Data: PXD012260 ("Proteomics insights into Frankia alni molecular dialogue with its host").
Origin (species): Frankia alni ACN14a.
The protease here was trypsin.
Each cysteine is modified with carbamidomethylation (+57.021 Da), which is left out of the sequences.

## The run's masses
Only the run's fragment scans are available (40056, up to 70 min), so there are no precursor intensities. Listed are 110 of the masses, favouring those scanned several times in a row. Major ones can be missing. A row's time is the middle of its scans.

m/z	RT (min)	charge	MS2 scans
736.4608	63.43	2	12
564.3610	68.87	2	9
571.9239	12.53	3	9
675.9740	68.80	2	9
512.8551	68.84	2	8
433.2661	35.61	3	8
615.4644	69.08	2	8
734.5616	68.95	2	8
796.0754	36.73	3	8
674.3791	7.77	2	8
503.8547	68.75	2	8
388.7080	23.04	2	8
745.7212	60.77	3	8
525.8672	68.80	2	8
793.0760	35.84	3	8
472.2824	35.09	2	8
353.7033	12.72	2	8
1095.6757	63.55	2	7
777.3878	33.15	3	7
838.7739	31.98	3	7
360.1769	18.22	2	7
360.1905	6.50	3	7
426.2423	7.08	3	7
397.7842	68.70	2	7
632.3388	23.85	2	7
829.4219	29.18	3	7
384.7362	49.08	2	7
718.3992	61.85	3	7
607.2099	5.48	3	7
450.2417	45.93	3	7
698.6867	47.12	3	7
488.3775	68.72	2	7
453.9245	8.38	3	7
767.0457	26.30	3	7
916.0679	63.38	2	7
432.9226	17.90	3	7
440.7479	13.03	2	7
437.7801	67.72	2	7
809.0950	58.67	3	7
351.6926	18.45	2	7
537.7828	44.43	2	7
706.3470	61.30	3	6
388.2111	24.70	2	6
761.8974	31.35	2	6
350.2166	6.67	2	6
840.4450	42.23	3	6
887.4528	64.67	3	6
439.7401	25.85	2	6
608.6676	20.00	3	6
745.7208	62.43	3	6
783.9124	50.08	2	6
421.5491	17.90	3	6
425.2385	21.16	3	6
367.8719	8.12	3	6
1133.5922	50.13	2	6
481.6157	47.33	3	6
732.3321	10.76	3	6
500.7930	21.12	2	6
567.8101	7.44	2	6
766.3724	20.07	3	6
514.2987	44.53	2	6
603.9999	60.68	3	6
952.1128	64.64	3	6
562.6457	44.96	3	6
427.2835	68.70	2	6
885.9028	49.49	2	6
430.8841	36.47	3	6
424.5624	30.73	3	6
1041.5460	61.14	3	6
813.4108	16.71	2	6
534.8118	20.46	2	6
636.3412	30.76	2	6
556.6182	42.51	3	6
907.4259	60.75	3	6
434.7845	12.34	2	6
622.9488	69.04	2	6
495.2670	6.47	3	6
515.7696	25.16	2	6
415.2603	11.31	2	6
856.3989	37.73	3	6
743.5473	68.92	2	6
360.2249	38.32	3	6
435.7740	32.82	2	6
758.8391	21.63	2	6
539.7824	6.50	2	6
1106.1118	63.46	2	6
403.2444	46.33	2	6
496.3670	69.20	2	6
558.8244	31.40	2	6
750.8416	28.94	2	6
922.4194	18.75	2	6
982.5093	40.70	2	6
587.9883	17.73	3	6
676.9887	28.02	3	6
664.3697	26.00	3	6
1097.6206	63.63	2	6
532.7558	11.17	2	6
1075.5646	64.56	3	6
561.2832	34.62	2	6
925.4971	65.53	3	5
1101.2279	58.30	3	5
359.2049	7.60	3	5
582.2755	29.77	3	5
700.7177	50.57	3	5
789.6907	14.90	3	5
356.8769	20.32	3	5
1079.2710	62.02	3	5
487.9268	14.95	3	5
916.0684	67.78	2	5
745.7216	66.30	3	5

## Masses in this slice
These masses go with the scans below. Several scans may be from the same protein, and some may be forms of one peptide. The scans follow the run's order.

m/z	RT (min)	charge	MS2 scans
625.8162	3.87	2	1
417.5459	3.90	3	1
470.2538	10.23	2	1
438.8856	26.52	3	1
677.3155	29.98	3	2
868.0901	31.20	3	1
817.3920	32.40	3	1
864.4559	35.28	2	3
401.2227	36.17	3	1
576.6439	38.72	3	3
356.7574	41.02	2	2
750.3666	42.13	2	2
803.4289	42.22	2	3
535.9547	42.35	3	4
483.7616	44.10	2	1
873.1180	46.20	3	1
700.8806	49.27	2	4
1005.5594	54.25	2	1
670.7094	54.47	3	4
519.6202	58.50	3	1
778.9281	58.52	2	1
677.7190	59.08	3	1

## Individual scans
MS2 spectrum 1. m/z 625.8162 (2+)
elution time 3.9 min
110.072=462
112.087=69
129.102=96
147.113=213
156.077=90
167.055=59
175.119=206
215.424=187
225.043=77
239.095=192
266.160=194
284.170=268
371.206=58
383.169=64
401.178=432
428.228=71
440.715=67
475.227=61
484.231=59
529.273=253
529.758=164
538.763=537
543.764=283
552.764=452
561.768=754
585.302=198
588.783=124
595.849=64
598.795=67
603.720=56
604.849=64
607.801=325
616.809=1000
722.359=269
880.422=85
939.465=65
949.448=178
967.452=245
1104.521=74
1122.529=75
Rank 1: REDLAHTGSHK, confident
Ion assignments:
y1 +K: 147.113
y2 +H: 284.170
y3 +S: 371.206
y4 +G: 428.228
y5 +T: 529.273
b3 +RED: 401.178
b5 +LA: 585.302
b6 +H: 722.359
b8 +TG: 880.422
b8²⁺: 440.715
b9 +S: 967.452
b9²⁺: 484.231
b10 +H: 1104.521
b10²⁺: 552.764
y1-H2O: 129.102
y2-H2O: 266.160
y10-H2O²⁺: 538.763
b3-H2O: 383.169
b9-H2O: 949.448
b9-H2O²⁺: 475.227
b10-H2O²⁺: 543.764
a9: 939.465
precursor-H2O²⁺: 616.809
imm. H: 110.072
imm. R-NH3: 112.087

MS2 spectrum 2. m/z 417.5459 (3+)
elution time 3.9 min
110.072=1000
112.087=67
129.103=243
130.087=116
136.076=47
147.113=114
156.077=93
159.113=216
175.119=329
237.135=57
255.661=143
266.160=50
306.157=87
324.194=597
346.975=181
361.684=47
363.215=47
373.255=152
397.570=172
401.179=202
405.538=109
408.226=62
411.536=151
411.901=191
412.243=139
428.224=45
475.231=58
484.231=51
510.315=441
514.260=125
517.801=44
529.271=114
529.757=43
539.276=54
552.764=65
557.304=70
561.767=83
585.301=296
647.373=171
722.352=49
Same neutral mass as scan 1, at another charge and at about the same time. The peaks in common include scan 1's b3, b5, b6, b9²⁺, b10²⁺, y1, y4 and y5.
Rank 1: REDLAHTGSHK, confident
Ion assignments:
y1 +K: 147.113
y4 +GSH: 428.224
y5 +T: 529.271
b3 +RED: 401.179
b4 +L: 514.260
b5 +A: 585.301
b6 +H: 722.352
b6²⁺: 361.684
b9²⁺ +TGS: 484.231
b10²⁺ +H: 552.764
y1-H2O: 129.103
y1-NH3: 130.087
y2-H2O: 266.160
b9-H2O²⁺: 475.231
a5: 557.304
precursor-H2O³⁺: 411.536
imm. H: 110.072
imm. R-NH3: 112.087

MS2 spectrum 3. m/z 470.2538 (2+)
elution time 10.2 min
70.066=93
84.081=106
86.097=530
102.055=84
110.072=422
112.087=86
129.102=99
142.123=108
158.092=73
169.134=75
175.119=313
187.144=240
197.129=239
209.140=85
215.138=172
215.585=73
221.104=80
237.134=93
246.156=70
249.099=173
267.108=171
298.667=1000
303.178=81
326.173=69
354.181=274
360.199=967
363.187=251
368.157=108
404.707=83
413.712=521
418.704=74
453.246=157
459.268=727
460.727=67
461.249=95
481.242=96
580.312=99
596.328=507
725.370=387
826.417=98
Rank 1: LTEHVGGAR, confident
Ion assignments:
y1 +R: 175.119
y2 +A: 246.156
y3 +G: 303.178
y4 +G: 360.199
y5 +V: 459.268
y6 +H: 596.328
y6²⁺: 298.667
y7 +E: 725.370
y7²⁺: 363.187
y8 +T: 826.417
y8²⁺: 413.712
b2 +LT: 215.138
b4 +EH: 481.242
b5 +V: 580.312
y1-NH3: 158.092
y7-H2O²⁺: 354.181
y8-H2O²⁺: 404.707
b2-H2O: 197.129
b3-H2O: 326.173
a2: 187.144
a4: 453.246
precursor-H2O²⁺: 461.249
int. HV-CO: 209.140
int. HV: 237.134
int. EH-H2O: 249.099
int. EH: 267.108
int. TEH: 368.157
imm. L/I: 86.097
imm. E: 102.055
imm. H: 110.072
imm. R-NH3: 112.087

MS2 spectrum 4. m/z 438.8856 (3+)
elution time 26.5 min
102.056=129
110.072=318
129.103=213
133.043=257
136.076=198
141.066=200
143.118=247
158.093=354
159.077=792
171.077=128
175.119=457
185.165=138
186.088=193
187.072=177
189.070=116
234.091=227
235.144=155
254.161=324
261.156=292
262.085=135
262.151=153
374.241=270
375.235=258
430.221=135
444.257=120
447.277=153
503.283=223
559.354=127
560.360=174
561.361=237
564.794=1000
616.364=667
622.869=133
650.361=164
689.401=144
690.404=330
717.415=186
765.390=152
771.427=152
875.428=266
Rank 1: DAPRPPEETFR, fairly confident
Ion assignments:
y1 +R: 175.119
y7: 875.428
y9²⁺ +PR: 564.794
b2 +DA: 187.072
y1-NH3: 158.093
a2: 159.077
imm. E: 102.056

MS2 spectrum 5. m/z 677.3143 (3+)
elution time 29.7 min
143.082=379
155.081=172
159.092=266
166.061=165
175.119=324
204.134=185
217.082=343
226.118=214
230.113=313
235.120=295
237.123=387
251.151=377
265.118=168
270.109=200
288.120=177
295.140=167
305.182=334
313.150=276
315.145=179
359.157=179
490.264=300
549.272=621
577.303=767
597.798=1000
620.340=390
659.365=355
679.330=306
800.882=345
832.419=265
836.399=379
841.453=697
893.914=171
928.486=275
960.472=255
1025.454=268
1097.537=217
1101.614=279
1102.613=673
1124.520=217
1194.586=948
Rank 1: AATDAGWYPHQN(+0.98)QVGQTGK, fairly confident; AATDAGWYPHQNQ(+0.98)VGQTGK, doubtful
The fragments leave the site open.
Ion assignments under the best match:
y2 +GK: 204.134
y3 +T: 305.182
y5 +GQ: 490.264
y8 +N(+0.98)QV: 832.419
y9 +Q: 960.472
y10 +H: 1097.537
y10²⁺: 549.272
y11 +P: 1194.586
y11²⁺: 597.798
y12²⁺ +Y: 679.330
y14²⁺ +GW: 800.882
y15²⁺ +A: 836.399
y16²⁺ +D: 893.914
b2 +AA: 143.082
b4 +TD: 359.157
y5-NH3²⁺: 237.123
b3-H2O: 226.118
int. TD: 217.082
int. QT: 230.113
int. PH: 235.120
int. ATD-H2O: 270.109
int. ATD: 288.120
int. AGW: 315.145
imm. W: 159.092

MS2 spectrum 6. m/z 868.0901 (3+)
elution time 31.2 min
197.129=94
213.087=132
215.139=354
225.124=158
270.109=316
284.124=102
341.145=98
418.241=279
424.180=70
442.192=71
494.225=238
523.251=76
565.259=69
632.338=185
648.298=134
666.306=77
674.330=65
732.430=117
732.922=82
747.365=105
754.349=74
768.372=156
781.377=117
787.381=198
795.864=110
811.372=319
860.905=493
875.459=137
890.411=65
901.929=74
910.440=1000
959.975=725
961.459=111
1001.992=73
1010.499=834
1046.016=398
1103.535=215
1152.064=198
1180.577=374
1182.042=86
Rank 1: ELGPDATVVVNCSGRGDKDVDTAAR, confident
Ion assignments:
y4: 418.241
y6 +VD: 632.338
y7 +D: 747.365
y8 +K: 875.459
y13²⁺: 674.330
y14²⁺ +C: 754.349
y15²⁺ +N: 811.372
y16²⁺ +V: 860.905
y17²⁺ +V: 910.440
y18²⁺ +V: 959.975
y19²⁺ +T: 1010.499
y20²⁺ +A: 1046.016
y21²⁺ +D: 1103.535
y22²⁺ +P: 1152.064
y22³⁺: 768.372
y23²⁺ +G: 1180.577
y23³⁺: 787.381
y17-NH3²⁺: 901.929
y19-NH3²⁺: 1001.992
b2-H2O: 225.124
b5-H2O: 494.225
b6-H2O: 565.259
b7-H2O: 666.306
a2: 215.139
int. PD: 213.087
int. GPD: 270.109
int. PDA: 284.124
int. GPDA: 341.145

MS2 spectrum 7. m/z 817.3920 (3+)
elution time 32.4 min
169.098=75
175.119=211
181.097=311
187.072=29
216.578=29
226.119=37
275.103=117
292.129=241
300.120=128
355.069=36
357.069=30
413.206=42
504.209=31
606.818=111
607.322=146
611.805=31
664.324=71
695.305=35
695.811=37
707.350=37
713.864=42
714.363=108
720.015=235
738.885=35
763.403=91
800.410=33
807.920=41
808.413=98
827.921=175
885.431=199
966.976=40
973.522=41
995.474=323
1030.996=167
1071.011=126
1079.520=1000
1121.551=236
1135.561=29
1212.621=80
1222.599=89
Rank 1: YQPAGYDEVVDEHGAVRPQYR via the M+1 peak, confident
Ion assignments:
y1 +R: 175.119
y10: 1212.621
y10²⁺: 606.818
y11²⁺ +D: 664.324
y12²⁺ +V: 713.864
y13²⁺ +V: 763.403
y14²⁺ +E: 827.921
y15²⁺ +D: 885.431
y16²⁺ +Y: 966.976
y17²⁺ +G: 995.474
y18²⁺ +A: 1030.996
y19²⁺ +P: 1079.520
y19³⁺: 720.015
b2 +YQ: 292.129
y19-NH3²⁺: 1071.011
b2-NH3: 275.103
int. PA: 169.098
int. QP: 226.119
int. PAGYD: 504.209
y10²⁺ 13C: 607.322
y12²⁺ 13C: 714.363

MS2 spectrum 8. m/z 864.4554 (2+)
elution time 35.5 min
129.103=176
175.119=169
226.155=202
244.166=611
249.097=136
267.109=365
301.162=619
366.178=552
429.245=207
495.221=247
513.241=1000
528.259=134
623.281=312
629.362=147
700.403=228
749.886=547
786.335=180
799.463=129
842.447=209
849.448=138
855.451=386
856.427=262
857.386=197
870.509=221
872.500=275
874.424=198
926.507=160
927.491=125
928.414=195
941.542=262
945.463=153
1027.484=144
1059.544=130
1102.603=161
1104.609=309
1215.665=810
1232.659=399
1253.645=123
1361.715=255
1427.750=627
Rank 1: SGRPDLTEAQVVVSGGR, fairly confident
Ion assignments:
y1 +R: 175.119
y9: 872.500
y12 +LTE: 1215.665
y14 +PD: 1427.750
b3 +SGR: 301.162
b5 +PD: 513.241
b8 +LTE: 856.427
b10²⁺ +AQ: 528.259
b12 +VV: 1253.645
precursor-H2O²⁺: 855.451

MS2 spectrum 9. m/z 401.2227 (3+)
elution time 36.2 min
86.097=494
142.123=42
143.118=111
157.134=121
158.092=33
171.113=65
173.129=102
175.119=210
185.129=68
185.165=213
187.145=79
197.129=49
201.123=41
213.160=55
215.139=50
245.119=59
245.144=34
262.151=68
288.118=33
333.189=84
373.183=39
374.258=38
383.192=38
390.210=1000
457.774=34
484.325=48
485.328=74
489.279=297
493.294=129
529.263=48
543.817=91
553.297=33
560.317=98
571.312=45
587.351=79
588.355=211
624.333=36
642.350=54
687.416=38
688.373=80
Rank 1: LADTLGAAVGASR, confident
Ion assignments:
y1 +R: 175.119
y2 +S: 262.151
y3 +A: 333.189
y4 +G: 390.210
y5 +V: 489.279
y5²⁺: 245.144
y6 +A: 560.317
y8 +GA: 688.373
b2 +LA: 185.129
b6: 571.312
b7 +A: 642.350
y1-NH3: 158.092
y4-NH3: 373.183
b4-H2O: 383.192
b6-H2O: 553.297
b7-H2O: 624.333
a2: 157.134
int. LG-CO: 143.118
int. LG: 171.113
int. TL-CO: 187.145
int. TL-H2O: 197.129
int. TL: 215.139
int. ADT: 288.118
imm. L/I: 86.097

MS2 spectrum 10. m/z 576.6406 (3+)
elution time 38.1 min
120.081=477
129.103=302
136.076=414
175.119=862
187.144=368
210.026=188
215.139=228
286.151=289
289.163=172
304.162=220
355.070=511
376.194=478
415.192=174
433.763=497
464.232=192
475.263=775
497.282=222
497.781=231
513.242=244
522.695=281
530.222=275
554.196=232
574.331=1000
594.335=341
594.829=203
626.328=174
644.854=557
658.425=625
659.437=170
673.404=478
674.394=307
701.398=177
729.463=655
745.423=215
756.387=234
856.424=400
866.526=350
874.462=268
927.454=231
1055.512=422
The same neutral mass as scan 8, in a different charge state, but 3 min later. The peaks in common include that scan's b5, b8 and y1.
Rank 1: SGRPDLTEAQVVVSGGR, confident
Ion assignments:
y1 +R: 175.119
y3 +GG: 289.163
y4 +S: 376.194
y5 +V: 475.263
y6 +V: 574.331
y7 +V: 673.404
b5: 513.242
b6 +L: 626.328
b8 +TE: 856.424
b9 +A: 927.454
b9²⁺: 464.232
b10 +Q: 1055.512

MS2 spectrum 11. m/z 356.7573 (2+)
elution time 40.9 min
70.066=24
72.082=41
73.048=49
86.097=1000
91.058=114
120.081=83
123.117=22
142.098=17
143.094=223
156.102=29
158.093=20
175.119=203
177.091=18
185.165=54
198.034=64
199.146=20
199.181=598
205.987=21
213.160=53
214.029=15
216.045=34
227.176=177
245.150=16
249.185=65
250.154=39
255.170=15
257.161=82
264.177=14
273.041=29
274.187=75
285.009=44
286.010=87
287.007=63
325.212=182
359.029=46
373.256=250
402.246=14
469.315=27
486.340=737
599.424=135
Rank 1: unassigned

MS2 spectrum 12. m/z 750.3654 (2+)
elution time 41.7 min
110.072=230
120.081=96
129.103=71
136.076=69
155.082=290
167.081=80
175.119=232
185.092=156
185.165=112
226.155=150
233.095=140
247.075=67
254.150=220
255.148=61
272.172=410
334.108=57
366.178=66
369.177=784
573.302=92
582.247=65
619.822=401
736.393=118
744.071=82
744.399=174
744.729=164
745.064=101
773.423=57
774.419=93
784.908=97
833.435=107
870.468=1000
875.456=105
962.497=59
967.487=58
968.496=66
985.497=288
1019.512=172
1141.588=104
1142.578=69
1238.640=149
Rank 1: EMPGVDPSLTAEPR via the M+1 peak, confident
Ion assignments:
y1 +R: 175.119
y2 +P: 272.172
y5 +TAE: 573.302
y7 +SL: 773.423
y8 +P: 870.468
y9 +D: 985.497
y11 +GV: 1141.588
y12 +P: 1238.640
y12²⁺: 619.822
y2-NH3: 255.148
y9-H2O: 967.487
a2: 233.095
int. PG: 155.082
int. PS-H2O: 167.081
int. PS: 185.092
int. PGV: 254.150
int. PGVD: 369.177
y7 13C: 774.419
y9-H2O 13C: 968.496

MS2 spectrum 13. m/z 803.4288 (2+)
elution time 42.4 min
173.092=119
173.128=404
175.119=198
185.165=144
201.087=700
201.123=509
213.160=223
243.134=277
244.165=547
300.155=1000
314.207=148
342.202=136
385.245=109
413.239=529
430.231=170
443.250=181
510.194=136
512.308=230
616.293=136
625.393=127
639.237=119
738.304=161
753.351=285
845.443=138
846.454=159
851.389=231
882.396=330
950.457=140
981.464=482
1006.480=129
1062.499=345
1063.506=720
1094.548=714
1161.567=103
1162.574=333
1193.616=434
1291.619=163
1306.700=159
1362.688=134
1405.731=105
Rank 1: AEVLVLVEHADGEPK, confident
Ion assignments:
y2 +PK: 244.165
y4 +GE: 430.231
y6 +AD: 616.293
y7 +H: 753.351
y8 +E: 882.396
y9 +V: 981.464
y10 +L: 1094.548
y11 +V: 1193.616
y12 +L: 1306.700
b2 +AE: 201.087
b3 +V: 300.155
b4 +L: 413.239
b5 +V: 512.308
b6 +L: 625.393
b13: 1362.688
a2: 173.092
a4: 385.245
int. VL-CO: 185.165
int. VL: 213.160
int. EVL: 342.202
Looks chimeric with: TVLEVGCGTGQVLDR/2 at m/z 802.41, with y1 175.119, b2 201.123, b3 314.207, b4 443.250, y8 845.443, y10 1062.499, y11 1161.567

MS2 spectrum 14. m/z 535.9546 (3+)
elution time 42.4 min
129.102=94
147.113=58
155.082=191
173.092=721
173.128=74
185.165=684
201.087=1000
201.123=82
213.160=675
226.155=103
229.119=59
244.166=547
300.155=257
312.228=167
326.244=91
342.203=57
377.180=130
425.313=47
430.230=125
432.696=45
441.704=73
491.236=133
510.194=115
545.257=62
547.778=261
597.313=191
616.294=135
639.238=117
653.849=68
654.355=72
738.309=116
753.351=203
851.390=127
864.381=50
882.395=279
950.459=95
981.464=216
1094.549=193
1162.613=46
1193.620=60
Same neutral mass as scan 13, in a different charge state and at about the same time. The peaks in common include scan 13's y2, y4, y6, y7, y8, y9, y10 and y11.
Rank 1: AEVLVLVEHADGEPK, confident
Ion assignments:
y1 +K: 147.113
y2 +P: 244.166
y4 +GE: 430.230
y5 +D: 545.257
y6 +A: 616.294
y7 +H: 753.351
y7²⁺: 377.180
y8 +E: 882.395
y8²⁺: 441.704
y9 +V: 981.464
y9²⁺: 491.236
y10 +L: 1094.549
y10²⁺: 547.778
y11 +V: 1193.620
y11²⁺: 597.313
y12²⁺ +L: 653.849
b2 +AE: 201.087
b3 +V: 300.155
y1-H2O: 129.102
y2-H2O: 226.155
y8-H2O: 864.381
y8-H2O²⁺: 432.696
a2: 173.092
int. VL-CO: 185.165
int. EV-CO: 201.123
int. VL: 213.160
int. EV: 229.119
int. VLV: 312.228
int. LVL: 326.244
int. EVL: 342.203
int. VLVL: 425.313
y12²⁺ 13C: 654.355

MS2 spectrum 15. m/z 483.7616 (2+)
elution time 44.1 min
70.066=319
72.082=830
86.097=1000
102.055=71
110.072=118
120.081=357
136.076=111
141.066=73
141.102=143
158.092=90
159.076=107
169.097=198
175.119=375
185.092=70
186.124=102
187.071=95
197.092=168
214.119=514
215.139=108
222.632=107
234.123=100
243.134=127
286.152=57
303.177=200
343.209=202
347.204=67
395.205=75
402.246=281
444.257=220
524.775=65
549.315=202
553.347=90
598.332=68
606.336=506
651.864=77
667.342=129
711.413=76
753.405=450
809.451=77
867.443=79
Rank 1: VNFGFVAGR, confident
Ion assignments:
y1 +R: 175.119
y3 +AG: 303.177
y4 +V: 402.246
y5 +F: 549.315
y6 +G: 606.336
y7 +F: 753.405
y8 +N: 867.443
b2 +VN: 214.119
y1-NH3: 158.092
y3-NH3: 286.152
b2-NH3: 197.092
a2: 186.124
imm. V: 72.082
imm. F: 120.081

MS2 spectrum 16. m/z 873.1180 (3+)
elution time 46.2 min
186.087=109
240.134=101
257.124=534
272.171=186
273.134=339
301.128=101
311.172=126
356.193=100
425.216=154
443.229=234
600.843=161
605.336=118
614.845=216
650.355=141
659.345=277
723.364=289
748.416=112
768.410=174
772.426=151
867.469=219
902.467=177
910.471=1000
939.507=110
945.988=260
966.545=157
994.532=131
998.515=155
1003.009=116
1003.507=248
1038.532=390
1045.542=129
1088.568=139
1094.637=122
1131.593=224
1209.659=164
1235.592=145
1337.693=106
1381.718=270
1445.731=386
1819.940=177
Rank 1: AGQVSVANAPGNGIGDDKVVYAYVPR, confident
Ion assignments:
y2 +PR: 272.171
y5 +AYV: 605.336
y6 +Y: 768.410
y7 +V: 867.469
y8 +V: 966.545
y9 +K: 1094.637
y10 +D: 1209.659
y12 +GD: 1381.718
y17: 1819.940
y17²⁺: 910.471
y18²⁺ +A: 945.988
y19²⁺ +N: 1003.009
y20²⁺ +A: 1038.532
y22²⁺ +SV: 1131.593
b3 +AGQ: 257.124
b4 +V: 356.193
b5 +S: 443.229
b5-H2O: 425.216
int. GQ: 186.087
y19²⁺ 13C: 1003.507

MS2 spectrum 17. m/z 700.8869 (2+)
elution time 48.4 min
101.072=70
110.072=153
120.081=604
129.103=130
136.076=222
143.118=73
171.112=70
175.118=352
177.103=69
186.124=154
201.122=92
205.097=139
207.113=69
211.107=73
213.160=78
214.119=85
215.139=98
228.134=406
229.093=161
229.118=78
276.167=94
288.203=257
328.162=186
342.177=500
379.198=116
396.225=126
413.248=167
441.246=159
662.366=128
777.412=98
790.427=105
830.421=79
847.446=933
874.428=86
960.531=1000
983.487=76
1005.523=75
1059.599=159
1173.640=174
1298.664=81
Rank 1: INNVLGQCLLTR, confident
Ion assignments:
y1 +R: 175.118
y2 +T: 276.167
y5 +CLL: 662.366
y6 +Q: 790.427
y7 +G: 847.446
y8 +L: 960.531
y9 +V: 1059.599
y10 +N: 1173.640
b2 +IN: 228.134
b3 +N: 342.177
b4 +V: 441.246
y7-NH3: 830.421
b2-NH3: 211.107
a4: 413.248
int. LG-CO: 143.118
int. LG: 171.112
int. NV-CO: 186.124
int. VL: 213.160
int. NV: 214.119
int. LT: 215.139
int. NN: 229.093
int. NNV: 328.162
imm. Q: 101.072

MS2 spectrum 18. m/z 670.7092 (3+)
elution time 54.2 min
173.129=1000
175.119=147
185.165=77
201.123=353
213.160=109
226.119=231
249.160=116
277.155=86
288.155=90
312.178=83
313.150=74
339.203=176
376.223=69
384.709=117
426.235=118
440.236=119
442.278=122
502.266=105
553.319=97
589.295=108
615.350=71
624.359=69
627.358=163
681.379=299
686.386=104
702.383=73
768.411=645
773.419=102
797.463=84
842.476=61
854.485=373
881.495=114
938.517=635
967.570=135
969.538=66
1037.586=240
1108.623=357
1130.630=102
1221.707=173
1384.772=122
Rank 1: TVSPQLYIAVGISGAIQHR, confident
Ion assignments:
y1 +R: 175.119
y2 +H: 312.178
y3 +Q: 440.236
y4 +I: 553.319
y5 +A: 624.359
y6 +G: 681.379
y7 +S: 768.411
y7²⁺: 384.709
y8 +I: 881.495
y9 +G: 938.517
y10 +V: 1037.586
y11 +A: 1108.623
y12 +I: 1221.707
y13 +Y: 1384.772
b2 +TV: 201.123
b3 +S: 288.155
a2: 173.129
int. PQ: 226.119
int. LY-CO: 249.160
int. LY: 277.155
int. SPQ: 313.150
int. PQL: 339.203
int. SPQL: 426.235
int. PQLY: 502.266
int. PQLYI: 615.350
int. PQLYIA: 686.386

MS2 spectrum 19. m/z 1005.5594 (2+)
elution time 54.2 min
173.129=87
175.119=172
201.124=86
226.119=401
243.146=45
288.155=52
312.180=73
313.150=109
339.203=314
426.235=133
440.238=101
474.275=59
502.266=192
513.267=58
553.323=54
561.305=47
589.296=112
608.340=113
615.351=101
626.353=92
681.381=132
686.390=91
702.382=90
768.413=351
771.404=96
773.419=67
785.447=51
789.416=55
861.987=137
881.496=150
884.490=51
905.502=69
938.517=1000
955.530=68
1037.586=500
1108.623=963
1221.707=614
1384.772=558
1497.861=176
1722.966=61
Same neutral mass as scan 18, in a different charge state and at about the same time. Recurring here: that scan's y6, y7, y8, y9, y10, y11, y12 and y13.
Rank 1: TVSPQLYIAVGISGAIQHR, confident
Ion assignments:
y1 +R: 175.119
y2 +H: 312.180
y3 +Q: 440.238
y4 +I: 553.323
y6 +GA: 681.381
y7 +S: 768.413
y8 +I: 881.496
y9 +G: 938.517
y10 +V: 1037.586
y11 +A: 1108.623
y12 +I: 1221.707
y13 +Y: 1384.772
y14 +L: 1497.861
y16 +PQ: 1722.966
y16²⁺: 861.987
y17²⁺ +S: 905.502
b2 +TV: 201.124
b3 +S: 288.155
b5 +PQ: 513.267
b6 +L: 626.353
b7 +Y: 789.416
b6-H2O: 608.340
b7-H2O: 771.404
b8-H2O: 884.490
b9-H2O: 955.530
a2: 173.129
int. PQ: 226.119
int. SPQ: 313.150
int. PQL: 339.203
int. SPQL: 426.235
int. PQLY: 502.266
int. PQLYI: 615.351
int. PQLYIA: 686.390

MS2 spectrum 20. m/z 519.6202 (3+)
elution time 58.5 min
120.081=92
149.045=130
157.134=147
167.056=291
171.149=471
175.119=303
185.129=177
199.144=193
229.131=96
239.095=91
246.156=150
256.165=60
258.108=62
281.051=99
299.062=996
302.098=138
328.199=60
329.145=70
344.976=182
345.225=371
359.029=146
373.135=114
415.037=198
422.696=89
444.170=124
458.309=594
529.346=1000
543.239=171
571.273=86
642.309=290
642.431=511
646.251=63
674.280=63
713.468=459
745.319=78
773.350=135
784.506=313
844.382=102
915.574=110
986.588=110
Rank 1: VVDDAAAMAALALVAR, confident
Ion assignments:
y1 +R: 175.119
y2 +A: 246.156
y3 +V: 345.225
y4 +L: 458.309
y5 +A: 529.346
y6 +L: 642.431
y7 +A: 713.468
y8 +A: 784.506
y10 +AM: 986.588
b2 +VV: 199.144
b6: 571.273
b7 +A: 642.309
b8 +M: 773.350
b9 +A: 844.382
y2-NH3: 229.131
y3-NH3: 328.199
a2: 171.149
int. AL-CO: 157.134
int. AL: 185.129
int. AAL: 256.165
int. DAA: 258.108
int. DDA: 302.098
int. DAAA: 329.145
int. DDAA: 373.135

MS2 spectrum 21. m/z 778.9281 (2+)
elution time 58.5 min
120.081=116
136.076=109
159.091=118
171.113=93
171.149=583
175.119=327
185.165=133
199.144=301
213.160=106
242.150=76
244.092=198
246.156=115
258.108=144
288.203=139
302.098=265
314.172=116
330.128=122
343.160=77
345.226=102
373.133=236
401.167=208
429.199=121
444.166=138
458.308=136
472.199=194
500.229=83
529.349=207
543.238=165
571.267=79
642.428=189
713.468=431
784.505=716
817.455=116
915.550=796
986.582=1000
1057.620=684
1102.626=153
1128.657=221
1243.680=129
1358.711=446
Same neutral mass as scan 20, at another charge and at about the same time. Recurring here: that scan's y2, y3, y4, y5, y6, y7, y8 and y10.
Rank 1: VVDDAAAMAALALVAR, confident
Ion assignments:
y1 +R: 175.119
y2 +A: 246.156
y3 +V: 345.226
y4 +L: 458.308
y5 +A: 529.349
y6 +L: 642.428
y7 +A: 713.468
y8 +A: 784.505
y9 +M: 915.550
y10 +A: 986.582
y11 +A: 1057.620
y12 +A: 1128.657
y13 +D: 1243.680
y14 +D: 1358.711
b2 +VV: 199.144
b3 +D: 314.172
b4 +D: 429.199
b5 +A: 500.229
b6 +A: 571.267
a2: 171.149
int. VA: 171.113
int. LV-CO: 185.165
int. LV: 213.160
int. DAA: 258.108
int. DDA: 302.098
int. VDD: 330.128
int. DDAA: 373.133
int. VDDA: 401.167

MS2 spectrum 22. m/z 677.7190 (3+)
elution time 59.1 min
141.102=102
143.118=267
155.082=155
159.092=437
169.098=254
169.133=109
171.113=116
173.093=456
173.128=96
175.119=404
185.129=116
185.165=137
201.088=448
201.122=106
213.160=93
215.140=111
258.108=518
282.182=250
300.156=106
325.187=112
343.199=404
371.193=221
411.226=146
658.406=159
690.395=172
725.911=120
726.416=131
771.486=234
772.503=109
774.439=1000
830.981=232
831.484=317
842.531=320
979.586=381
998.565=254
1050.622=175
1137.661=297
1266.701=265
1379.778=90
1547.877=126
Rank 1: AEGILPALESAHALAWIIR, confident
Ion assignments:
y1 +R: 175.119
y5: 658.406
y6 +L: 771.486
y7 +A: 842.531
y8 +H: 979.586
y9 +A: 1050.622
y10 +S: 1137.661
y11 +E: 1266.701
y12 +L: 1379.778
y12²⁺: 690.395
y13²⁺ +A: 725.911
y14 +P: 1547.877
y14²⁺: 774.439
y15²⁺ +L: 830.981
b2 +AE: 201.088
b3 +G: 258.108
b4 +I: 371.193
a2: 173.093
a4: 343.199
int. PA-CO: 141.102
int. GI-CO: 143.118
int. PA: 169.098
int. GI: 171.113
int. AL: 185.129
int. LPA: 282.182
int. EGI: 300.156
int. PALE: 411.226
imm. W: 159.092
y13²⁺ 13C: 726.416
y15²⁺ 13C: 831.484

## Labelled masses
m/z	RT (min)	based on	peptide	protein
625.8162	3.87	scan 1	REDLAHTGSHK	trpB
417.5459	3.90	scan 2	REDLAHTGSHK	trpB
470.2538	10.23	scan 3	LTEHVGGAR	trpB
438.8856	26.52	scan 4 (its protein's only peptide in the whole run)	DAPRPPEETFR	Fe4-S4 ferredoxin (Q0RKG6) (rests on one peptide)
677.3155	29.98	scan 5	AATDAGWYPHQN(+0.98)QVGQTGK (site uncertain)	Electron transfer flavoprotein alpha-subunit (Alpha-ETF) (Electron transfer flavoprotein large subunit) (ETFLS) (Q0RDG7)
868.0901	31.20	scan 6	ELGPDATVVVNCSGRGDKDVDTAAR	trpB
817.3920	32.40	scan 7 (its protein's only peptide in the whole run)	YQPAGYDEVVDEHGAVRPQYR via the M+1 peak	FRAAL4489 (rests on one peptide)
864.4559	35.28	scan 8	SGRPDLTEAQVVVSGGR	Electron transfer flavoprotein alpha-subunit (Alpha-ETF) (Electron transfer flavoprotein large subunit) (ETFLS) (Q0RDG7)
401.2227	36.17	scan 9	LADTLGAAVGASR	Electron transfer flavoprotein alpha-subunit (Alpha-ETF) (Electron transfer flavoprotein large subunit) (ETFLS) (Q0RDG7)
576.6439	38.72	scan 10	SGRPDLTEAQVVVSGGR	Electron transfer flavoprotein alpha-subunit (Alpha-ETF) (Electron transfer flavoprotein large subunit) (ETFLS) (Q0RDG7)
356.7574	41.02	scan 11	unknown	-
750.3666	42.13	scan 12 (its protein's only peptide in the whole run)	EMPGVDPSLTAEPR via the M+1 peak	Fe4-S4 ferredoxin (Q0RKG6) (rests on one peptide)
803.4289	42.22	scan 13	AEVLVLVEHADGEPK	Electron transfer flavoprotein alpha-subunit (Alpha-ETF) (Electron transfer flavoprotein large subunit) (ETFLS) (Q0RDG7)
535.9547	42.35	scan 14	AEVLVLVEHADGEPK	Electron transfer flavoprotein alpha-subunit (Alpha-ETF) (Electron transfer flavoprotein large subunit) (ETFLS) (Q0RDG7)
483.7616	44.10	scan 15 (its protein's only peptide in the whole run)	VNFGFVAGR	sdhD (rests on one peptide)
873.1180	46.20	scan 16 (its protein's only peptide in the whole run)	AGQVSVANAPGNGIGDDKVVYAYVPR	FRAAL4489 (rests on one peptide)
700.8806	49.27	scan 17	INNVLGQCLLTR	trpB
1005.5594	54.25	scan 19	TVSPQLYIAVGISGAIQHR	Electron transfer flavoprotein alpha-subunit (Alpha-ETF) (Electron transfer flavoprotein large subunit) (ETFLS) (Q0RDG7)
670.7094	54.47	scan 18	TVSPQLYIAVGISGAIQHR	Electron transfer flavoprotein alpha-subunit (Alpha-ETF) (Electron transfer flavoprotein large subunit) (ETFLS) (Q0RDG7)
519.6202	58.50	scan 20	VVDDAAAMAALALVAR	trpB
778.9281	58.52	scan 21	VVDDAAAMAALALVAR	trpB
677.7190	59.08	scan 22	AEGILPALESAHALAWIIR	a variant or close relative of trpB

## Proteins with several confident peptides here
- Scans 1, 2, 3, 6, 17, 20, 21 and 22: 6 peptides of Tryptophan synthase beta chain (trpB, Q0RFY0) or of its close relatives.
- Scans 4 and 12: 2 peptides of Fe4-S4 ferredoxin (FRAAL3348, Q0RKG6). These scans cover residues 185-198 and 472-482 of its 526 residues.
- Scans 5, 8, 9, 10, 13, 14, 18 and 19: 5 peptides of Electron transfer flavoprotein alpha-subunit (Alpha-ETF) (Electron transfer flavoprotein large subunit) (ETFLS) (FRAAL5877, Q0RDG7). These scans cover residues 2-16, 191-207 and 221-271 of its 320 residues.
- Scans 7 and 16: 2 peptides of Putative glutamate--cysteine ligase 2-3 (FRAAL4489, Q0RHA0). These scans cover residues 392-412 and 689-714 of its 858 residues.